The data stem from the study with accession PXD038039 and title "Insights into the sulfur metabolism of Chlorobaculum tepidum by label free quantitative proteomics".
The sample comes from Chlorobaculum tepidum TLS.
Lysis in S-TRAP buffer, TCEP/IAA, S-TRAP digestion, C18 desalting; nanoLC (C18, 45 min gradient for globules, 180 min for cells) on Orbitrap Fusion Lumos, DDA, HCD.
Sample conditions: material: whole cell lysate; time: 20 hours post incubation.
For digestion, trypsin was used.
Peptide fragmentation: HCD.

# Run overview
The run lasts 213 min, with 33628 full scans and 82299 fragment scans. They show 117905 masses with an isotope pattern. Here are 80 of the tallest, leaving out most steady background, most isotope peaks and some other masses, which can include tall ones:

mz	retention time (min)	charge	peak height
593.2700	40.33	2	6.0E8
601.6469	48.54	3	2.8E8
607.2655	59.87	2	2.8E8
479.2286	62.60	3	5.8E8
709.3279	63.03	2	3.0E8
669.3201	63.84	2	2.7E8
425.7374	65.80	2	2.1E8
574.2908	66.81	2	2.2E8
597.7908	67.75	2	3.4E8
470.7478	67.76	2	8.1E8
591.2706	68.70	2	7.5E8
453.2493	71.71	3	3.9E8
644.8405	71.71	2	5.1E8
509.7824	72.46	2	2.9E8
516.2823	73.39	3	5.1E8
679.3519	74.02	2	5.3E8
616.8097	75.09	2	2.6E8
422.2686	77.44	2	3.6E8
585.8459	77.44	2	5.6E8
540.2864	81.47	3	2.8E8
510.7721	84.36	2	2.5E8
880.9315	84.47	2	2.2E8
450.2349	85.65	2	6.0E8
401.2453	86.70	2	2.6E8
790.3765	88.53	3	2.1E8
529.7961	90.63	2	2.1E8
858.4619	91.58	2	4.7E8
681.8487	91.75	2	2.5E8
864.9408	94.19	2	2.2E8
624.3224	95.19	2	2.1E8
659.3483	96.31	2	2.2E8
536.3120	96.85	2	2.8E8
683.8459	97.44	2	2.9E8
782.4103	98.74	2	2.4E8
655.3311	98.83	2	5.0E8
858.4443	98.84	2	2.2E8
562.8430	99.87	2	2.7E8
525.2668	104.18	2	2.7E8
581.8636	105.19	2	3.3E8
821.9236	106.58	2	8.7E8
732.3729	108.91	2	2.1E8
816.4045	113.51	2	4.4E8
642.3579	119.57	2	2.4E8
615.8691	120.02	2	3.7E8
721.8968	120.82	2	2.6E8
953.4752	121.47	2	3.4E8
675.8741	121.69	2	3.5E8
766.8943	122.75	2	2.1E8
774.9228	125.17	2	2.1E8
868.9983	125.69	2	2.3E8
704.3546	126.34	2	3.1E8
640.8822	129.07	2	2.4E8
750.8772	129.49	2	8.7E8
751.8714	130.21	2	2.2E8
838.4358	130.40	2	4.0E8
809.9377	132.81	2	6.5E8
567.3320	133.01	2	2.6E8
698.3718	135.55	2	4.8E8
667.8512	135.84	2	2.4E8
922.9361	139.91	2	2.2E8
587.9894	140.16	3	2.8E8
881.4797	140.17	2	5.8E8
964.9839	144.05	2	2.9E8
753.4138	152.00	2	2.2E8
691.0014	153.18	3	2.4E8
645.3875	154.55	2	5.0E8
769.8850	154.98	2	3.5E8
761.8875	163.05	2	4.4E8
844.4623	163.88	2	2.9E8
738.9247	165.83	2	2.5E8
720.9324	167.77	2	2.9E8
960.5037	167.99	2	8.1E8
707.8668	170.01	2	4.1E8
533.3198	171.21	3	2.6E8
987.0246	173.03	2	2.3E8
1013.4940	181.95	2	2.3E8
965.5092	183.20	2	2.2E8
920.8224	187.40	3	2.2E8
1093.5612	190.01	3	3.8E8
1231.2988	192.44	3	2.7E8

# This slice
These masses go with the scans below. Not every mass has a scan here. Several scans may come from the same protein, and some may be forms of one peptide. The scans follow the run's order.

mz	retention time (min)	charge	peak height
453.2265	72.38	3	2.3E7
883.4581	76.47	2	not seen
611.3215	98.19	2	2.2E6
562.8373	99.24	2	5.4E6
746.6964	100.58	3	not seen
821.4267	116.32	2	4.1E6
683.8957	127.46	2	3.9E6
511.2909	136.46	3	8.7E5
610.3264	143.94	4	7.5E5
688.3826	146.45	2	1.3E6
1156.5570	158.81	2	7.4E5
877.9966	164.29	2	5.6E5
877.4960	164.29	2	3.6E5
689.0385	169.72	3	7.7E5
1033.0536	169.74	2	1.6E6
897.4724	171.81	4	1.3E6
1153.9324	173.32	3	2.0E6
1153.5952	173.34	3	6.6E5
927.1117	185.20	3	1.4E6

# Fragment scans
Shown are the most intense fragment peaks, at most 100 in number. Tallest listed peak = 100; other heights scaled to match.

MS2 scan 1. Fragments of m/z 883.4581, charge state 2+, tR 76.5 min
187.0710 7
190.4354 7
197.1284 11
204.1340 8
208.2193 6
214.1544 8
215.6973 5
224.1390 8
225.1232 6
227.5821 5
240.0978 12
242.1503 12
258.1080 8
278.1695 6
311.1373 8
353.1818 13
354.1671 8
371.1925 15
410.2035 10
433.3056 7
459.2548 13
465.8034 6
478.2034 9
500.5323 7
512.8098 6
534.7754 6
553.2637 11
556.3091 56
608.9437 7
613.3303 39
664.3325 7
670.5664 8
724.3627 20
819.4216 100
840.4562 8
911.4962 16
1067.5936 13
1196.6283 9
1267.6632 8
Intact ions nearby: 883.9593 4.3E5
Shortlist:
- QLEQAEGVAVQGPPGTGK (confidence 99%)
Source protein: DNA helicase, putative (CT1622, Q8KC08)
Peak assignments: 204.1340 is y2; 459.2548 is y5; 556.3091 is y6; 613.3303 is y7; 840.4562 is y9; 911.4962 is y10; 1067.5936 is y12; 1196.6283 is y13; 1267.6632 is y14; 819.4216 is y17++; 242.1503 is b2; 371.1925 is b3; 724.3627 is y8-NH3; 224.1390 is b2-H2O; 225.1232 is b2-NH3; 353.1818 is b3-H2O; 354.1671 is b3-NH3; 553.2637 is b5-NH3; 214.1544 is a2; 187.0710 is int EG; 240.0978 is int EQ-H2O; 258.1080 is int EQ; 410.2035 is int PPGTG

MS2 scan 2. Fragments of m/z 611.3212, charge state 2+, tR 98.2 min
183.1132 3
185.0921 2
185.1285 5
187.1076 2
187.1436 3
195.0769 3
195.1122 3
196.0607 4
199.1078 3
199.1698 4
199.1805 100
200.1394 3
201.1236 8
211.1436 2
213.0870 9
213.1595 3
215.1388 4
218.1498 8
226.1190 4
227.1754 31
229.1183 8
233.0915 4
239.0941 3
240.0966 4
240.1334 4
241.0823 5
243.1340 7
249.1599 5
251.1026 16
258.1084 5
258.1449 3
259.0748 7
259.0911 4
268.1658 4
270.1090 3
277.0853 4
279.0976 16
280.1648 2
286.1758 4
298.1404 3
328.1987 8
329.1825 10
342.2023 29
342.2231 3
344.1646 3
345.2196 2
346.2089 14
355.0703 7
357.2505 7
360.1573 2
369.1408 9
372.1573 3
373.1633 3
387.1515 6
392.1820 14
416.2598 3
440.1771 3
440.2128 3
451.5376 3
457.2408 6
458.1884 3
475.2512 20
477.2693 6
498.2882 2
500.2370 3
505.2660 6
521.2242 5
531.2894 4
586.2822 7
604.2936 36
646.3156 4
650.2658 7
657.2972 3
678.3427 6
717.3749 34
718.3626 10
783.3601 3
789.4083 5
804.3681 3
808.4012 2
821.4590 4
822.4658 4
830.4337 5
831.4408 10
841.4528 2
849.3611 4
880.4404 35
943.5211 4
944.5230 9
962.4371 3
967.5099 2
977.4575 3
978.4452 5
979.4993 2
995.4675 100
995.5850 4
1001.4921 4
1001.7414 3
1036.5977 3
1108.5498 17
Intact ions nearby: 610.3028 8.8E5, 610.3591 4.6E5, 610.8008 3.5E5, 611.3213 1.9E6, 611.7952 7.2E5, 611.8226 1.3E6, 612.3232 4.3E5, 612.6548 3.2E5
Shortlist:
- LLDYIEEQAK (confidence 99%)
Source protein: DNA helicase, putative (CT1622, Q8KC08)
Peak assignments: 218.1498 is y2; 346.2089 is y3; 475.2512 is y4; 604.2936 is y5; 717.3749 is y6; 880.4404 is y7; 995.4675 is y8; 1108.5498 is y9; 227.1754 is b2; 342.2023 is b3; 505.2660 is b4; 200.1394 is y2-H2O; 201.1236 is y2-NH3; 328.1987 is y3-H2O; 329.1825 is y3-NH3; 457.2408 is y4-H2O; 586.2822 is y5-H2O; 977.4575 is y8-H2O; 978.4452 is y8-NH3; 199.1805 is a2; 477.2693 is a4; 215.1388 is int IE-CO; 229.1183 is int LD; 240.0966 is int EQ-H2O; 241.0823 is int EE-H2O; 243.1340 is int IE; 251.1026 is int DY-CO; 258.1084 is int EQ; 259.0911 is int EE; 279.0976 is int DY; 369.1408 is int EEQ-H2O; 387.1515 is int EEQ; 392.1820 is int LDY; 458.1884 is int EEQA; 500.2370 is int IEEQ; 521.2242 is int DYIE

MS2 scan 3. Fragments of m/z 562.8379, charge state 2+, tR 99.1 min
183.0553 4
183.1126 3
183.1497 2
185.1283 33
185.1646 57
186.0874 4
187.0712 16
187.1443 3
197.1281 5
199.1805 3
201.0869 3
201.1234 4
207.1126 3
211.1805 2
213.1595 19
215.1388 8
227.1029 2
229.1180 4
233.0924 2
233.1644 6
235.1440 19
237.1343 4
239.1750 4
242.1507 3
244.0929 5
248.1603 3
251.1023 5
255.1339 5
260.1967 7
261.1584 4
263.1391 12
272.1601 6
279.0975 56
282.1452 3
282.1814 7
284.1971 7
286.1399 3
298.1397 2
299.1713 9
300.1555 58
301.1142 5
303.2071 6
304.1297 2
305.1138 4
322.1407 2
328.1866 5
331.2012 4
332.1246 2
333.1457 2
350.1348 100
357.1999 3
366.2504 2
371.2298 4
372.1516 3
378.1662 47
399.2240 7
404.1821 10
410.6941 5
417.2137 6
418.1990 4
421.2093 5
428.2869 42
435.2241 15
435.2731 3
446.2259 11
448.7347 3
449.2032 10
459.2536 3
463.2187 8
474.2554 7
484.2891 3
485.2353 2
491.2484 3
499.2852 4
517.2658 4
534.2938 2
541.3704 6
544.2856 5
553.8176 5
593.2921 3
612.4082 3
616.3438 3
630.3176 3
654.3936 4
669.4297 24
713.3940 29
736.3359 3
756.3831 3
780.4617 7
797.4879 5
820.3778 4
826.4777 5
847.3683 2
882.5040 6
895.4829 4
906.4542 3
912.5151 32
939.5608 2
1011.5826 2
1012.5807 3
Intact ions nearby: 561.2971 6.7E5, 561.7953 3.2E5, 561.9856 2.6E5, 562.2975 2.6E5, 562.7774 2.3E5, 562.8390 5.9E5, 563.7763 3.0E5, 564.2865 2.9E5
Shortlist:
- LVDQGALPALK (confidence 99%)
Source protein: DNA helicase, putative (CT1622, Q8KC08)
Peak assignments: 260.1967 is y2; 428.2869 is y4; 541.3704 is y5; 612.4082 is y6; 669.4297 is y7; 797.4879 is y8; 912.5151 is y9; 1011.5826 is y10; 213.1595 is b2; 328.1866 is b3; 780.4617 is y8-NH3; 895.4829 is y9-NH3; 185.1646 is a2; 242.1507 is int GAL; 282.1814 is int ALP; 301.1142 is int DQG; 372.1516 is int DQGA; 1012.5807 is y10 isotope

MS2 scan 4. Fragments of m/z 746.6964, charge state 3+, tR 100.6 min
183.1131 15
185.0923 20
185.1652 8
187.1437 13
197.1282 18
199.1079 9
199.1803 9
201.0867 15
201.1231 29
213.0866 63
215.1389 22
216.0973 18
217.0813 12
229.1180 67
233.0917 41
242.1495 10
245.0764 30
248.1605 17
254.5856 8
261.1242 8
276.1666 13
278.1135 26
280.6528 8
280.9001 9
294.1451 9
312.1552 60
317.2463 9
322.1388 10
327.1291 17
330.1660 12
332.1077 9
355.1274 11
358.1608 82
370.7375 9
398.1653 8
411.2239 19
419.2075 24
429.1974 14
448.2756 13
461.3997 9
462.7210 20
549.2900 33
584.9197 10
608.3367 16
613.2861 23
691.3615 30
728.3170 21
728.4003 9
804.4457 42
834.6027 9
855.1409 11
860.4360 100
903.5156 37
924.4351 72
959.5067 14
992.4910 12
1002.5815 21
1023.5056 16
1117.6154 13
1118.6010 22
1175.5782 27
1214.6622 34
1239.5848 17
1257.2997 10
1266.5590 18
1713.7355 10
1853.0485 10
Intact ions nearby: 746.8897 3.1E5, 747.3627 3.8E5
Shortlist:
- IDEIAESQLSEVPVDGHPM[Oxidation]R (confidence 90%)
Source protein: DNA helicase, putative (CT1622, Q8KC08)
Peak assignments: 419.2075 is y3; 613.2861 is y5; 728.3170 is y6; 924.4351 is y8; 462.7210 is y8++; 1023.5056 is y9; 1239.5848 is y11; 229.1180 is b2; 358.1608 is b3; 549.2900 is y5-CH4SO; 860.4360 is y8-CH4SO; 959.5067 is y9-CH4SO; 1175.5782 is y11-CH4SO; 201.1231 is a2; 330.1660 is a3; 312.1552 is int PVD; 411.2239 is int VPVD; 429.1974 is int DEIA
Probable second peptide in the scan: YNPDVVLNETVTK, charge 2, m/z 746.39; its peaks: 248.1605 is y2; 278.1135 is b2; 448.2756 is y4; 691.3615 is y6; 804.4457 is y7; 903.5156 is y8; 1002.5815 is y9; 1117.6154 is y10; 1214.6622 is y11

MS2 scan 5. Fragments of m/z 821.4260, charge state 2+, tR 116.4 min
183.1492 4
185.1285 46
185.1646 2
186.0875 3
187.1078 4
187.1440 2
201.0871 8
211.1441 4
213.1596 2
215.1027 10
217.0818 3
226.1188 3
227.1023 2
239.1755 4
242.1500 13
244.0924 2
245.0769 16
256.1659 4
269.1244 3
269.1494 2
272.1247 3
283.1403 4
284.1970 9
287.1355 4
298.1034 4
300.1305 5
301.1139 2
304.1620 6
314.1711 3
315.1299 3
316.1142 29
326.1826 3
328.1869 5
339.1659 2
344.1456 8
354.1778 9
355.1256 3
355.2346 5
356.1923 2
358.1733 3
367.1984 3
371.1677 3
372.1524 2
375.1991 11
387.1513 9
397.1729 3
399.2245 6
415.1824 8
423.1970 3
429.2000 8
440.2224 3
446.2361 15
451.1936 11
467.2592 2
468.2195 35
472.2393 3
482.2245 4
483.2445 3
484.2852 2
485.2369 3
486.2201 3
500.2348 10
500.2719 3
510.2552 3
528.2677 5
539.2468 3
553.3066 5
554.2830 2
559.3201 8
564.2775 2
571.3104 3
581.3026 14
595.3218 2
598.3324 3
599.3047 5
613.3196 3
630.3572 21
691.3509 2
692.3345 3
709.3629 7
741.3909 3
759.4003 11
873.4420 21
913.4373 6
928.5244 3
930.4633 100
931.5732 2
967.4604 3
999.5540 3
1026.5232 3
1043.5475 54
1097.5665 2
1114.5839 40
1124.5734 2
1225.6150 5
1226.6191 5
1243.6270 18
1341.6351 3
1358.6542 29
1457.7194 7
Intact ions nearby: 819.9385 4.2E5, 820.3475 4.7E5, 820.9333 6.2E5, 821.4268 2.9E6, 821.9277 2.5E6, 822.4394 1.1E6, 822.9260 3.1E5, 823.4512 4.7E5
Shortlist:
- ALVDEALGNEALAAER (confidence 99%)
Source protein: DNA helicase, putative (CT1622, Q8KC08)
Peak assignments: 304.1620 is y2; 375.1991 is y3; 446.2361 is y4; 559.3201 is y5; 630.3572 is y6; 759.4003 is y7; 873.4420 is y8; 930.4633 is y9; 1043.5475 is y10; 1114.5839 is y11; 1243.6270 is y12; 1358.6542 is y13; 1457.7194 is y14; 185.1285 is b2; 284.1970 is b3; 399.2245 is b4; 528.2677 is b5; 599.3047 is b6; 287.1355 is y2-NH3; 358.1733 is y3-NH3; 741.3909 is y7-H2O; 913.4373 is y9-NH3; 1026.5232 is y10-NH3; 1097.5665 is y11-NH3; 1225.6150 is y12-H2O; 1341.6351 is y13-NH3; 510.2552 is b5-H2O; 500.2719 is a5; 571.3104 is a6; 185.1646 is int LV-CO; 187.1078 is int VD-CO; 201.0871 is int EA; 213.1596 is int LV; 215.1027 is int VD; 217.0818 is int DE-CO; 242.1500 is int ALG; 244.0924 is int NE; 245.0769 is int DE; 256.1659 is int ALA; 272.1247 is int AAE; 298.1034 is int DEA-H2O; 301.1139 is int GNE; 314.1711 is int EAL; 315.1299 is int NEA; 316.1142 is int DEA; 328.1869 is int LVD; 344.1456 is int VDE; 356.1923 is int ALGN; 372.1524 is int GNEA; 415.1824 is int VDEA; 429.2000 is int DEAL; 1226.6191 is y12-H2O isotope

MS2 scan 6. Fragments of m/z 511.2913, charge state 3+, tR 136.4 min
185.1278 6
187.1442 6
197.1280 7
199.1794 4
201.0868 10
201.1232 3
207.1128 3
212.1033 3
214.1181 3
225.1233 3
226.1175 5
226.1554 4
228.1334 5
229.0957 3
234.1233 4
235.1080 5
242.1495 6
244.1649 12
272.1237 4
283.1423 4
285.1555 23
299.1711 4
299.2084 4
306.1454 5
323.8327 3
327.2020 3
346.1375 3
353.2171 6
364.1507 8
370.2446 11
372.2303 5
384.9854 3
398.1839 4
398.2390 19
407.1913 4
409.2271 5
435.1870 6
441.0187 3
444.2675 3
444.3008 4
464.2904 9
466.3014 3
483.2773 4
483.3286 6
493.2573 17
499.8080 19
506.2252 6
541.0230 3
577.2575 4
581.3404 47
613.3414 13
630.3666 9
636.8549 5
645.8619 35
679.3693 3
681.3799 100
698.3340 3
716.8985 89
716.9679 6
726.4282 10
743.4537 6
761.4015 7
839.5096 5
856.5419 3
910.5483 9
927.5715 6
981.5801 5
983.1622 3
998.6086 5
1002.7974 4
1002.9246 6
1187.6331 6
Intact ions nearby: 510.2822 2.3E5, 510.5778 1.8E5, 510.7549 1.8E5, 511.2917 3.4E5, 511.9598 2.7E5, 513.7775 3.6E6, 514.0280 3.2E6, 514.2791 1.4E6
Shortlist:
- VAAEYAALLGELRR (confidence 99%)
Source protein: DNA helicase, putative (CT1622, Q8KC08)
Peak assignments: 444.3008 is y3; 630.3666 is y5; 743.4537 is y6; 372.2303 is y6++; 856.5419 is y7; 927.5715 is y8; 464.2904 is y8++; 998.6086 is y9; 499.8080 is y9++; 581.3404 is y10++; 645.8619 is y11++; 681.3799 is y12++; 716.8985 is y13++; 242.1495 is b3; 613.3414 is y5-NH3; 726.4282 is y6-NH3; 839.5096 is y7-NH3; 910.5483 is y8-NH3; 981.5801 is y9-NH3; 636.8549 is y11-H2O++; 185.1278 is int AL; 201.0868 is int AE; 207.1128 is int YA-CO; 235.1080 is int YA; 272.1237 is int AAE; 306.1454 is int YAA; 346.1375 is int AEY-H2O; 364.1507 is int AEY; 435.1870 is int AAEY

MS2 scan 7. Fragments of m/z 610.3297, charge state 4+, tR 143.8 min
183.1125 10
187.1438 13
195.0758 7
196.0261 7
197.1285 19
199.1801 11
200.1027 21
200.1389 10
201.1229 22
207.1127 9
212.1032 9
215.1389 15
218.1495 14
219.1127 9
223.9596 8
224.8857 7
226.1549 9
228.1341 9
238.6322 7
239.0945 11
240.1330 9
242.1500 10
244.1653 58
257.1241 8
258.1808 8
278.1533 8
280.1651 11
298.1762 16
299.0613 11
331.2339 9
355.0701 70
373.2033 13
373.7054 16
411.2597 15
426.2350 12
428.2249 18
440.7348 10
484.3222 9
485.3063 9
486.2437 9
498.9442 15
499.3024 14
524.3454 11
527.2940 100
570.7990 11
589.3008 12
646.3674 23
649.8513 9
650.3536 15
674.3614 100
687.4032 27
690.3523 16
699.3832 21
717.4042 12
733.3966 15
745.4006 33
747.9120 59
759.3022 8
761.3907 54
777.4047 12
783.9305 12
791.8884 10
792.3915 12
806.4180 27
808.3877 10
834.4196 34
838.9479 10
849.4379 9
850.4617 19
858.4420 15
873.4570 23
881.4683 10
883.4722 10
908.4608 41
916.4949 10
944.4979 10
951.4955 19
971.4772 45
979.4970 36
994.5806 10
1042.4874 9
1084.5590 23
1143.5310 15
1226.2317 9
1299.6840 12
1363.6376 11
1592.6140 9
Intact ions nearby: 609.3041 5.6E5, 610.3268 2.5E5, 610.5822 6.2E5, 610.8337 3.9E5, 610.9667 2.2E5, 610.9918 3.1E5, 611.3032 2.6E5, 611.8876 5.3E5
Shortlist:
- RAEAVFAQAPVTLLHGTSEEIAK (confidence 99%)
Source protein: DNA helicase, putative (CT1622, Q8KC08)
Peak assignments: 218.1495 is y2; 331.2339 is y3; 777.4047 is y7; 834.4196 is y8; 971.4772 is y9; 486.2437 is y9++; 1084.5590 is y10; 649.8513 is y12++; 699.3832 is y13++; 747.9120 is y14++; 498.9442 is y14+++; 428.2249 is b4; 527.2940 is b5; 674.3614 is b6; 745.4006 is b7; 373.2033 is b7++; 873.4570 is b8; 944.4979 is b9; 200.1389 is y2-H2O; 201.1229 is y2-NH3; 838.9479 is y16-NH3++; 916.4949 is b18-H2O++; 499.3024 is a5; 646.3674 is a6; 717.4042 is a7; 187.1438 is int TL-CO; 197.1285 is int PV; 200.1027 is int AQ; 215.1389 is int TL; 219.1127 is int FA; 280.1651 is int PVT-H2O; 298.1762 is int PVT; 411.2597 is int PVTL; 524.3454 is int PVTLL; 650.3536 is y12++ isotope

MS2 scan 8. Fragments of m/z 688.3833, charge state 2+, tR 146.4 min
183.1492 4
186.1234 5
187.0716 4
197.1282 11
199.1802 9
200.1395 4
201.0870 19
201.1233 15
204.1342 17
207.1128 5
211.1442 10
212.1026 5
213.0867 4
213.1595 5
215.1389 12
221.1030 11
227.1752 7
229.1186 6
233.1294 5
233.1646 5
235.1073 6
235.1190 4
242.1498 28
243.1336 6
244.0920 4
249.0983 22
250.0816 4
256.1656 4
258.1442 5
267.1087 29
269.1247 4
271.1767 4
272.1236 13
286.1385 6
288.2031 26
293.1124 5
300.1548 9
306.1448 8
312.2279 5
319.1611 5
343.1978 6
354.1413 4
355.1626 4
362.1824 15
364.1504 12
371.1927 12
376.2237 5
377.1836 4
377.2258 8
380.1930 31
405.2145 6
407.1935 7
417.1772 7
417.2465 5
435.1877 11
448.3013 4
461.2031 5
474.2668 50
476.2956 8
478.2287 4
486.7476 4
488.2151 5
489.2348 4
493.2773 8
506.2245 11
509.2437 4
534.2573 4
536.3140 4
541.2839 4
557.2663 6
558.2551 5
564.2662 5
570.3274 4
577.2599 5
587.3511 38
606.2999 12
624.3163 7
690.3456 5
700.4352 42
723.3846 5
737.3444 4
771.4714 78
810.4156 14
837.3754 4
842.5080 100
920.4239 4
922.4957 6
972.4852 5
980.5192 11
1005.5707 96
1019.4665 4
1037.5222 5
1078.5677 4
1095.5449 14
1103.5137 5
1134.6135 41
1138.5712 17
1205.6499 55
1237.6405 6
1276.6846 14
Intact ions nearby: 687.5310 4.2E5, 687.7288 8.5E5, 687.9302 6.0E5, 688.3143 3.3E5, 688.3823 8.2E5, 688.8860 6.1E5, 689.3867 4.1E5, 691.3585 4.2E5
Against scan 6, the neutral mass is about 156.10 Da lighter. The peaks in common include that scan's b3. Shifted by that mass: that scan's y3 to 288.2031 (y2 here), y5 to 474.2668 (y4 here), y6 to 587.3511 (y5 here), y7 to 700.4352 (y6 here), y8 to 771.4714 (y7 here).
Shortlist:
- VAAEYAALLGELR (confidence 99%)
Source protein: DNA helicase, putative (CT1622, Q8KC08)
Peak assignments: 288.2031 is y2; 417.2465 is y3; 474.2668 is y4; 587.3511 is y5; 700.4352 is y6; 771.4714 is y7; 842.5080 is y8; 1005.5707 is y9; 1134.6135 is y10; 1205.6499 is y11; 1276.6846 is y12; 242.1498 is b3; 371.1927 is b4; 534.2573 is b5; 271.1767 is y2-NH3; 570.3274 is y5-NH3; 343.1978 is a4; 187.0716 is int GE; 199.1802 is int LL-CO; 201.0870 is int AE; 207.1128 is int YA-CO; 215.1389 is int EL-CO; 227.1752 is int LL; 235.1073 is int YA; 243.1336 is int EL; 256.1656 is int AAL; 272.1236 is int AAE; 293.1124 is int EY; 300.1548 is int LGE; 306.1448 is int YAA; 364.1504 is int AEY; 435.1877 is int AAEY
Probable second peptide in the scan: EHLLMPGGGSLHPASHETVDQHMHFIQQDGK, charge 5, m/z 687.53; its peaks: 204.1342 is y2; 267.1087 is b2; 319.1611 is y3; 380.1930 is b3; 493.2773 is b4; 624.3163 is b5; 972.4852 is y8

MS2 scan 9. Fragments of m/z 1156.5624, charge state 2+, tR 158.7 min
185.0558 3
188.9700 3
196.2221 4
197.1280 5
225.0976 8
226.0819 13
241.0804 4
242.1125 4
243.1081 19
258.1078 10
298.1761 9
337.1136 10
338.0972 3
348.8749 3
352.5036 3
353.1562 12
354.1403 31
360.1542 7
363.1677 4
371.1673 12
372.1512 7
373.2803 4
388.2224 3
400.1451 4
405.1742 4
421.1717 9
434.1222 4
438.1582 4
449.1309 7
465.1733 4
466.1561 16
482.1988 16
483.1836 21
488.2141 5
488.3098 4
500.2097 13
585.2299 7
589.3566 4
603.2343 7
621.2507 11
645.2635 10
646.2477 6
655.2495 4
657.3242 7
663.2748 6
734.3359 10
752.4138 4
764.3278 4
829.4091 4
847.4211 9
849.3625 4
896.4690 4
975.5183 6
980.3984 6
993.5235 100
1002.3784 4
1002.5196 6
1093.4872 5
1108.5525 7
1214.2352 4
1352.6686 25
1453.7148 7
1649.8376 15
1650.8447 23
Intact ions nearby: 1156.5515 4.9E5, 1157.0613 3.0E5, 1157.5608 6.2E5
Shortlist:
- QNQEYPVTPFDPGSYTDLLK (confidence 99%)
Source protein: DNA helicase, putative (CT1622, Q8KC08)
Peak assignments: 373.2803 is y3; 488.3098 is y4; 589.3566 is y5; 752.4138 is y6; 896.4690 is y8; 993.5235 is y9; 1108.5525 is y10; 1352.6686 is y12; 1453.7148 is y13; 1649.8376 is y15; 243.1081 is b2; 371.1673 is b3; 500.2097 is b4; 663.2748 is b5; 975.5183 is y9-H2O; 225.0976 is b2-H2O; 226.0819 is b2-NH3; 353.1562 is b3-H2O; 354.1403 is b3-NH3; 482.1988 is b4-H2O; 483.1836 is b4-NH3; 645.2635 is b5-H2O; 646.2477 is b5-NH3; 197.1280 is int PV; 242.1125 is int PGS; 258.1078 is int QE; 298.1761 is int PVT; 360.1542 is int PFD; 372.1512 is int NQE; 405.1742 is int PGSY; 421.1717 is int QEY; 621.2507 is int PGSYTD; 657.3242 is int PVTPFD; 1650.8447 is y15 isotope

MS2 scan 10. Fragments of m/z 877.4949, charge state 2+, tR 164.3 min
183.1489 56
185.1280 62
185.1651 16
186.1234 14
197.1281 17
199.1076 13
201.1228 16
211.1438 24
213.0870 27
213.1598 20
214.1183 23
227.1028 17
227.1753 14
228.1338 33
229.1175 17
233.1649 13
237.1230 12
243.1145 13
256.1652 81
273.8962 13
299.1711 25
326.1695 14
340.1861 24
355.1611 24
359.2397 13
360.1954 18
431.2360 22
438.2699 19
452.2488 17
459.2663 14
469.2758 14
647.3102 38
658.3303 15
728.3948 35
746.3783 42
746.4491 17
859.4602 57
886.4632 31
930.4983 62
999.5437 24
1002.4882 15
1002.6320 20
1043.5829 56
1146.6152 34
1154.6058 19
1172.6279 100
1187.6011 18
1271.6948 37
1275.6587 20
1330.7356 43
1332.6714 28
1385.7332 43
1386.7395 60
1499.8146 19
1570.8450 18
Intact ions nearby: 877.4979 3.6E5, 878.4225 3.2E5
Shortlist:
- IAALNVELALVSEAANR (confidence 99%)
Source protein: DNA helicase, putative (CT1622, Q8KC08)
Peak assignments: 360.1954 is y3; 431.2360 is y4; 647.3102 is y6; 746.3783 is y7; 859.4602 is y8; 930.4983 is y9; 1043.5829 is y10; 1172.6279 is y11; 1271.6948 is y12; 1385.7332 is y13; 185.1280 is b2; 256.1652 is b3; 1154.6058 is y11-H2O; 185.1651 is int LV-CO; 186.1234 is int NV-CO; 201.1228 is int VE-CO; 213.1598 is int LV; 214.1183 is int NV; 228.1338 is int LN; 229.1175 is int VE; 299.1711 is int ALN; 1386.7395 is y13 isotope

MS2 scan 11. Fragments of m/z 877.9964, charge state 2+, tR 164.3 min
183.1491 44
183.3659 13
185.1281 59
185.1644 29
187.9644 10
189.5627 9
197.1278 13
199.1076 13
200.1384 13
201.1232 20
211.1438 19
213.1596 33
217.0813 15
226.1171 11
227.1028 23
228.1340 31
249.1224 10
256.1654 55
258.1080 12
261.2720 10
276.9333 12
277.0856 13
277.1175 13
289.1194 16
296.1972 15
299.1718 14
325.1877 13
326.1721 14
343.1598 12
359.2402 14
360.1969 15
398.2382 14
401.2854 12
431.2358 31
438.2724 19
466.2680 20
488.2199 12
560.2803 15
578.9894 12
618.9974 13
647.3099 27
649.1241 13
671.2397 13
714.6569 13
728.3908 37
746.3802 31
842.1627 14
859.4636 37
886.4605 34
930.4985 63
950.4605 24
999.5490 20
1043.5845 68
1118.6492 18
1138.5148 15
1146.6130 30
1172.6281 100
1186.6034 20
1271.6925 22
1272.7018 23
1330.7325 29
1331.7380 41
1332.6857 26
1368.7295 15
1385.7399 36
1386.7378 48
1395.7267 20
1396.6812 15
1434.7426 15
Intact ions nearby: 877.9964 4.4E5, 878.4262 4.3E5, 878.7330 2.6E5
Shortlist:
- IAALNVELALVSEAANR at M+1 (confidence 99%)
Source protein: DNA helicase, putative (CT1622, Q8KC08)
Peak assignments: 360.1969 is y3; 431.2358 is y4; 560.2803 is y5; 647.3099 is y6; 746.3802 is y7; 859.4636 is y8; 930.4985 is y9; 1043.5845 is y10; 1172.6281 is y11; 1271.6925 is y12; 1385.7399 is y13; 185.1281 is b2; 256.1654 is b3; 466.2680 is b5-NH3; 299.1718 is int ALN; 343.1598 is int NVE; 398.2382 is int ALNV; 1272.7018 is y12 isotope; 1386.7378 is y13 isotope

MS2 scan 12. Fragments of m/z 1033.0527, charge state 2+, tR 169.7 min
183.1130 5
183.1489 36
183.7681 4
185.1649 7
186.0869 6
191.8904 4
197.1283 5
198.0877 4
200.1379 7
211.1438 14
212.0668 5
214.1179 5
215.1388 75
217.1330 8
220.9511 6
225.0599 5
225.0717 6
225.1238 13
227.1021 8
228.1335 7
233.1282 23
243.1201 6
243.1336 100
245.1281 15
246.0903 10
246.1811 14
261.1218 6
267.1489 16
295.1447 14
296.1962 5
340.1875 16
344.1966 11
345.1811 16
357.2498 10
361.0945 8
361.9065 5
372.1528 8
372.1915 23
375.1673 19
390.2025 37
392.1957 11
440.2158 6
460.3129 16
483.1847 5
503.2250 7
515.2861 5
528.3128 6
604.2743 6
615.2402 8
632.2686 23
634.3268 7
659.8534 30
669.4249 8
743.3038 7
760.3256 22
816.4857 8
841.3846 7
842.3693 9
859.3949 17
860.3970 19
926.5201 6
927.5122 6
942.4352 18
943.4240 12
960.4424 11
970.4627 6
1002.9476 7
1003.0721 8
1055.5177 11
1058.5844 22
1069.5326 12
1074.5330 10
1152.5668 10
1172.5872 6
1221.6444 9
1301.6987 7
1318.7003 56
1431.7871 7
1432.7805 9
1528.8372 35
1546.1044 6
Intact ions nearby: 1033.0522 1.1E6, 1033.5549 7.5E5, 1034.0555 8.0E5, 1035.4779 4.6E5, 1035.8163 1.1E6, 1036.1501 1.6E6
Shortlist:
- ELFFPLPYNQEQVTIVK (confidence 99%)
Source protein: DNA helicase, putative (CT1622, Q8KC08)
Peak assignments: 246.1811 is y2; 460.3129 is y4; 816.4857 is y7; 1058.5844 is y9; 1221.6444 is y10; 1318.7003 is y11; 659.8534 is y11++; 1431.7871 is y12; 1528.8372 is y13; 243.1336 is b2; 390.2025 is b3; 634.3268 is b5; 669.4249 is y6-H2O; 927.5122 is y8-NH3; 225.1238 is b2-H2O; 372.1915 is b3-H2O; 215.1388 is a2; 183.1489 is int PL-CO; 200.1379 is int QV-CO; 211.1438 is int PL; 217.1330 is int FP-CO; 228.1335 is int QV; 233.1282 is int PY-CO; 245.1281 is int FP; 261.1218 is int PY; 267.1489 is int FF-CO; 295.1447 is int FF; 372.1528 is int NQE; 375.1673 is int PYN; 392.1957 is int FFP; 503.2250 is int PYNQ; 632.2686 is int PYNQE; 760.3256 is int PYNQEQ; 1432.7805 is y12 isotope

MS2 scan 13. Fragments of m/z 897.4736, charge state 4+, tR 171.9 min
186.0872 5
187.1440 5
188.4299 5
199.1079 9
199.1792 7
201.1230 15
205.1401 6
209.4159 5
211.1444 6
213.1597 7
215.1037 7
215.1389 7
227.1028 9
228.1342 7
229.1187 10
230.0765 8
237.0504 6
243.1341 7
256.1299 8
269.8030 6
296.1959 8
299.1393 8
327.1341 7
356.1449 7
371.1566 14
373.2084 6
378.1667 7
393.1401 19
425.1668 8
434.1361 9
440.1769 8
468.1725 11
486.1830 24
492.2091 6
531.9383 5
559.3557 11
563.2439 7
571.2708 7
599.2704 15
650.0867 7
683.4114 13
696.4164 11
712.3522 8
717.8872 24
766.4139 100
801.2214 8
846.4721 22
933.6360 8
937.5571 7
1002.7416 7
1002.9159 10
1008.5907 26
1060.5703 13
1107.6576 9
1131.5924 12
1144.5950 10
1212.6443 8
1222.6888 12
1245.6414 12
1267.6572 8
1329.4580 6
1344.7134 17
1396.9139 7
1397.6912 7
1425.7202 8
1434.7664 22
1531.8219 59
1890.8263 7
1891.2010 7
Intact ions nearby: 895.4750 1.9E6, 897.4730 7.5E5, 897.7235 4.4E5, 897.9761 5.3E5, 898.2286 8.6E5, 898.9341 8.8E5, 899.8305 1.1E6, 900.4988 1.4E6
Shortlist:
- KLGGDLVYVDANVPSADDLLPPDDVAQLHTVLAR (confidence 90%)
Source protein: DNA helicase, putative (CT1622, Q8KC08)
Peak assignments: 559.3557 is y5; 696.4164 is y6; 937.5571 is y8; 1008.5907 is y9; 1107.6576 is y10; 1222.6888 is y11; 1434.7664 is y13; 717.8872 is y13++; 1531.8219 is y14; 766.4139 is y14++; 683.4114 is b7; 846.4721 is b8; 1060.5703 is b10; 1245.6414 is b12; 1344.7134 is b13; 186.0872 is int AN; 201.1230 is int TV; 211.1444 is int LP; 213.1597 is int LV; 215.1037 is int VD; 228.1342 is int LGG; 229.1187 is int DL; 230.0765 is int GGD; 256.1299 is int PSA; 371.1566 is int PSAD; 378.1667 is int YVD; 425.1668 is int PPDD; 486.1830 is int PSADD; 599.2704 is int PSADDL

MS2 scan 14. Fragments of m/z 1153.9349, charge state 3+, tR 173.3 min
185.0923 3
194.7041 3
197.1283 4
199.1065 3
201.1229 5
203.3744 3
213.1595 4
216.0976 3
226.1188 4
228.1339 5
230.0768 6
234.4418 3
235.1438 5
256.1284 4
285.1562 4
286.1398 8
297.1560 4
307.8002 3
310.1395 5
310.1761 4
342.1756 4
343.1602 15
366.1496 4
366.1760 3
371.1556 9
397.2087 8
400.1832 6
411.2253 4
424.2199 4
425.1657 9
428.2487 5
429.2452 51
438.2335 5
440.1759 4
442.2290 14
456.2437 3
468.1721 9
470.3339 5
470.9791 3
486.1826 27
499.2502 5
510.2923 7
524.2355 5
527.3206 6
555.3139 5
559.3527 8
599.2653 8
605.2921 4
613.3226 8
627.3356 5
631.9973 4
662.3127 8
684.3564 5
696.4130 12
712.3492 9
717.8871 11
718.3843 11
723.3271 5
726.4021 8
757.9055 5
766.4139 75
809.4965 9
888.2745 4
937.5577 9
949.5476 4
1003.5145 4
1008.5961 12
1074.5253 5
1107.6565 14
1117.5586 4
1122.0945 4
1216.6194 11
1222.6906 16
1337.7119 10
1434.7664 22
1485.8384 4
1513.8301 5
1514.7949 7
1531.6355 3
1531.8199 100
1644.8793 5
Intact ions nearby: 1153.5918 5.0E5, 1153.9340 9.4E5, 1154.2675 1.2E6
Shortlist:
- LGGDLVYVDANVPSADDLLPPDDVAQLHTVLAR at M+1 (confidence 99%)
Source protein: DNA helicase, putative (CT1622, Q8KC08)
Peak assignments: 559.3527 is y5; 696.4130 is y6; 809.4965 is y7; 937.5577 is y8; 1008.5961 is y9; 1107.6565 is y10; 1222.6906 is y11; 1337.7119 is y12; 1434.7664 is y13; 717.8871 is y13++; 1531.8199 is y14; 766.4139 is y14++; 1122.0945 is y21++; 228.1339 is b3; 343.1602 is b4; 456.2437 is b5; 555.3139 is b6; 718.3843 is b7; 1003.5145 is b10; 1117.5586 is b11; 1216.6194 is b12; 1514.7949 is y14-NH3; 757.9055 is y14-NH3++; 438.2335 is b5-H2O; 428.2487 is a5; 527.3206 is a6; 185.0923 is int PS; 197.1283 is int VP; 201.1229 is int TV; 213.1595 is int LV; 230.0768 is int GGD; 256.1284 is int PSA; 285.1562 is int ANV; 286.1398 is int GDL; 310.1395 is int PPD; 371.1556 is int PSAD; 400.1832 is int VDAN; 425.1657 is int PPDD; 486.1826 is int PSADD; 524.2355 is int PPDDV; 599.2653 is int PSADDL

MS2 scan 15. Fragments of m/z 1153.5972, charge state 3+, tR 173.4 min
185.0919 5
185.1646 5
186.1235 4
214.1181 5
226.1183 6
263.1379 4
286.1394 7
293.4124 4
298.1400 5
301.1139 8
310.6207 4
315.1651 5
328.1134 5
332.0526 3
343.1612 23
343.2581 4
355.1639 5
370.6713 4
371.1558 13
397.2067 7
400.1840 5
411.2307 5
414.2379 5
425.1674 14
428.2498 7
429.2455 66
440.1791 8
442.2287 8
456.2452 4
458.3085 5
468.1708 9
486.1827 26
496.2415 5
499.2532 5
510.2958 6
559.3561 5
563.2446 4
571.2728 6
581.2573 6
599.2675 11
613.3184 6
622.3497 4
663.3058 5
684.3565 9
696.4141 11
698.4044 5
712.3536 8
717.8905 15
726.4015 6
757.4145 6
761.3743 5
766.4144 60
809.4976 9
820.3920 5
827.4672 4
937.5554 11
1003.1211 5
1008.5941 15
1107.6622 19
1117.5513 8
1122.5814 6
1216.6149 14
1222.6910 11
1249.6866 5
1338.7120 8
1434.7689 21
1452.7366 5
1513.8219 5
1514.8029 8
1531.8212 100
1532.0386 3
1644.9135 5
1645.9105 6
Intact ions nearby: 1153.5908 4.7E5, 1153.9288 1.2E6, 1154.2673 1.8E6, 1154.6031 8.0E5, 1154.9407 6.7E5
Against scan 13, this peptide measures about 128.10 Da lighter. Shared peaks include scan 13's y8, y9, y10, y11, y13, y13++, y14 and y14++. Moved by the same mass: scan 13's b12 to 1117.5513 (b11 here), b13 to 1216.6149 (b12 here).
Shortlist:
- LGGDLVYVDANVPSADDLLPPDDVAQLHTVLAR (confidence 99%)
Source protein: DNA helicase, putative (CT1622, Q8KC08)
Peak assignments: 458.3085 is y4; 559.3561 is y5; 696.4141 is y6; 809.4976 is y7; 937.5554 is y8; 1008.5941 is y9; 1107.6622 is y10; 1222.6910 is y11; 1434.7689 is y13; 717.8905 is y13++; 1531.8212 is y14; 766.4144 is y14++; 1644.9135 is y15; 1452.7366 is y27++; 343.1612 is b4; 456.2452 is b5; 1117.5513 is b11; 1216.6149 is b12; 1513.8219 is y14-H2O; 1514.8029 is y14-NH3; 757.4145 is y14-H2O++; 315.1651 is a4; 428.2498 is a5; 185.0919 is int PS; 186.1235 is int NV-CO; 214.1181 is int NV; 263.1379 is int VY; 286.1394 is int GDL; 301.1139 is int DAN; 328.1134 is int PDD; 371.1558 is int PSAD; 400.1840 is int VDAN; 425.1674 is int PPDD; 486.1827 is int PSADD; 599.2675 is int PSADDL; 1645.9105 is y15 isotope

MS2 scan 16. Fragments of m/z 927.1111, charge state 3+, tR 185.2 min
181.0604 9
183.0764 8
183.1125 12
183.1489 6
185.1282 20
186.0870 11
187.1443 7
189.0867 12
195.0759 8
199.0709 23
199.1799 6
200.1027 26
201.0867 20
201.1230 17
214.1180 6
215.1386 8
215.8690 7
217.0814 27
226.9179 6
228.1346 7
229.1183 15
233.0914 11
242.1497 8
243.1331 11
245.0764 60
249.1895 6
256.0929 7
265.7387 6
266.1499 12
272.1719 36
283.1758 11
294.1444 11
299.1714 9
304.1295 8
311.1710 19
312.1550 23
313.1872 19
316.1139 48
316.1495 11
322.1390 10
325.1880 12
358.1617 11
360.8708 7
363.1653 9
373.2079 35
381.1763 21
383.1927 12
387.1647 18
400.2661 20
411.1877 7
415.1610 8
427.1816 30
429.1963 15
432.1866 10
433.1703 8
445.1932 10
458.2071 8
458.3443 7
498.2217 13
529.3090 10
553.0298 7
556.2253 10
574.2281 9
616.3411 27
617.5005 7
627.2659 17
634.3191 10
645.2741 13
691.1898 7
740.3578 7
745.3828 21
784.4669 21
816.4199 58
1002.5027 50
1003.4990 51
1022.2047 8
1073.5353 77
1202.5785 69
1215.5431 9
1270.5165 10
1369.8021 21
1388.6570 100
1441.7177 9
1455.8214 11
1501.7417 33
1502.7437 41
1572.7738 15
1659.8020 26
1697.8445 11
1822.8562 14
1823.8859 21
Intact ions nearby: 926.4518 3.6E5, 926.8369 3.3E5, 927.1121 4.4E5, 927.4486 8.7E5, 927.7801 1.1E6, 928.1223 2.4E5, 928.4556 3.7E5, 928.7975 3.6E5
Shortlist:
- ESLDEALAQYSALWEAWAESEKPR (confidence 99%)
Source protein: DNA helicase, putative (CT1622, Q8KC08)
Peak assignments: 272.1719 is y2; 400.2661 is y3; 529.3090 is y4; 616.3411 is y5; 745.3828 is y6; 816.4199 is y7; 1002.5027 is y8; 1073.5353 is y9; 1202.5785 is y10; 1388.6570 is y11; 1501.7417 is y12; 1572.7738 is y13; 1659.8020 is y14; 217.0814 is b2; 445.1932 is b4; 645.2741 is b6; 199.0709 is b2-H2O; 312.1550 is b3-H2O; 427.1816 is b4-H2O; 556.2253 is b5-H2O; 627.2659 is b6-H2O; 189.0867 is a2; 183.0764 is int EA-H2O; 183.1125 is int SL-H2O; 185.1282 is int AL; 200.1027 is int AQ; 201.0867 is int EA; 201.1230 is int SL; 229.1183 is int LD; 245.0764 is int DE; 304.1295 is int YSA-H2O; 313.1872 is int LAQ; 316.1139 is int DEA; 316.1495 is int SLD; 322.1390 is int YSA; 358.1617 is int LDE; 363.1653 is int AQY; 387.1647 is int WEA; 429.1963 is int LDEA; 1003.4990 is y8 isotope; 1502.7437 is y12 isotope

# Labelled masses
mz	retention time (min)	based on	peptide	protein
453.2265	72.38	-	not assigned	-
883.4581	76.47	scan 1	QLEQAEGVAVQGPPGTGK	DNA helicase, putative (Q8KC08)
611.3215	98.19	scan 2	LLDYIEEQAK	DNA helicase, putative (Q8KC08)
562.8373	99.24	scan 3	LVDQGALPALK	DNA helicase, putative (Q8KC08)
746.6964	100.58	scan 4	IDEIAESQLSEVPVDGHPM[Oxidation]R	DNA helicase, putative (Q8KC08)
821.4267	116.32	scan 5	ALVDEALGNEALAAER	DNA helicase, putative (Q8KC08)
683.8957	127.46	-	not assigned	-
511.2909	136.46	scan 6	VAAEYAALLGELRR	DNA helicase, putative (Q8KC08)
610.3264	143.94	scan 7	RAEAVFAQAPVTLLHGTSEEIAK	DNA helicase, putative (Q8KC08)
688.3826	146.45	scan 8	VAAEYAALLGELR	DNA helicase, putative (Q8KC08)
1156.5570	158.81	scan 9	QNQEYPVTPFDPGSYTDLLK	DNA helicase, putative (Q8KC08)
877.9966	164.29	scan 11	IAALNVELALVSEAANR at M+1	DNA helicase, putative (Q8KC08)
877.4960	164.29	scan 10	IAALNVELALVSEAANR	DNA helicase, putative (Q8KC08)
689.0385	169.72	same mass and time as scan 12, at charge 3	ELFFPLPYNQEQVTIVK	DNA helicase, putative (Q8KC08)
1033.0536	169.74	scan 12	ELFFPLPYNQEQVTIVK	DNA helicase, putative (Q8KC08)
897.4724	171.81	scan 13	KLGGDLVYVDANVPSADDLLPPDDVAQLHTVLAR	DNA helicase, putative (Q8KC08)
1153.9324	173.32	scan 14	LGGDLVYVDANVPSADDLLPPDDVAQLHTVLAR at M+1	DNA helicase, putative (Q8KC08)
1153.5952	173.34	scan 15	LGGDLVYVDANVPSADDLLPPDDVAQLHTVLAR	DNA helicase, putative (Q8KC08)
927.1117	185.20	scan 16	ESLDEALAQYSALWEAWAESEKPR	DNA helicase, putative (Q8KC08)

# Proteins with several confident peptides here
- Scans 1, 2, 3, 4, 5, 6, 7, 8, 9, 10, 11, 12, 13, 14, 15 and 16: 14 peptides of DNA helicase, putative (CT1622, Q8KC08). These scans cover residues 13-22, 127-150, 260-279, 383-417, 518-537, 583-616, 623-633, 831-853 and 894-940 of its 1510 residues.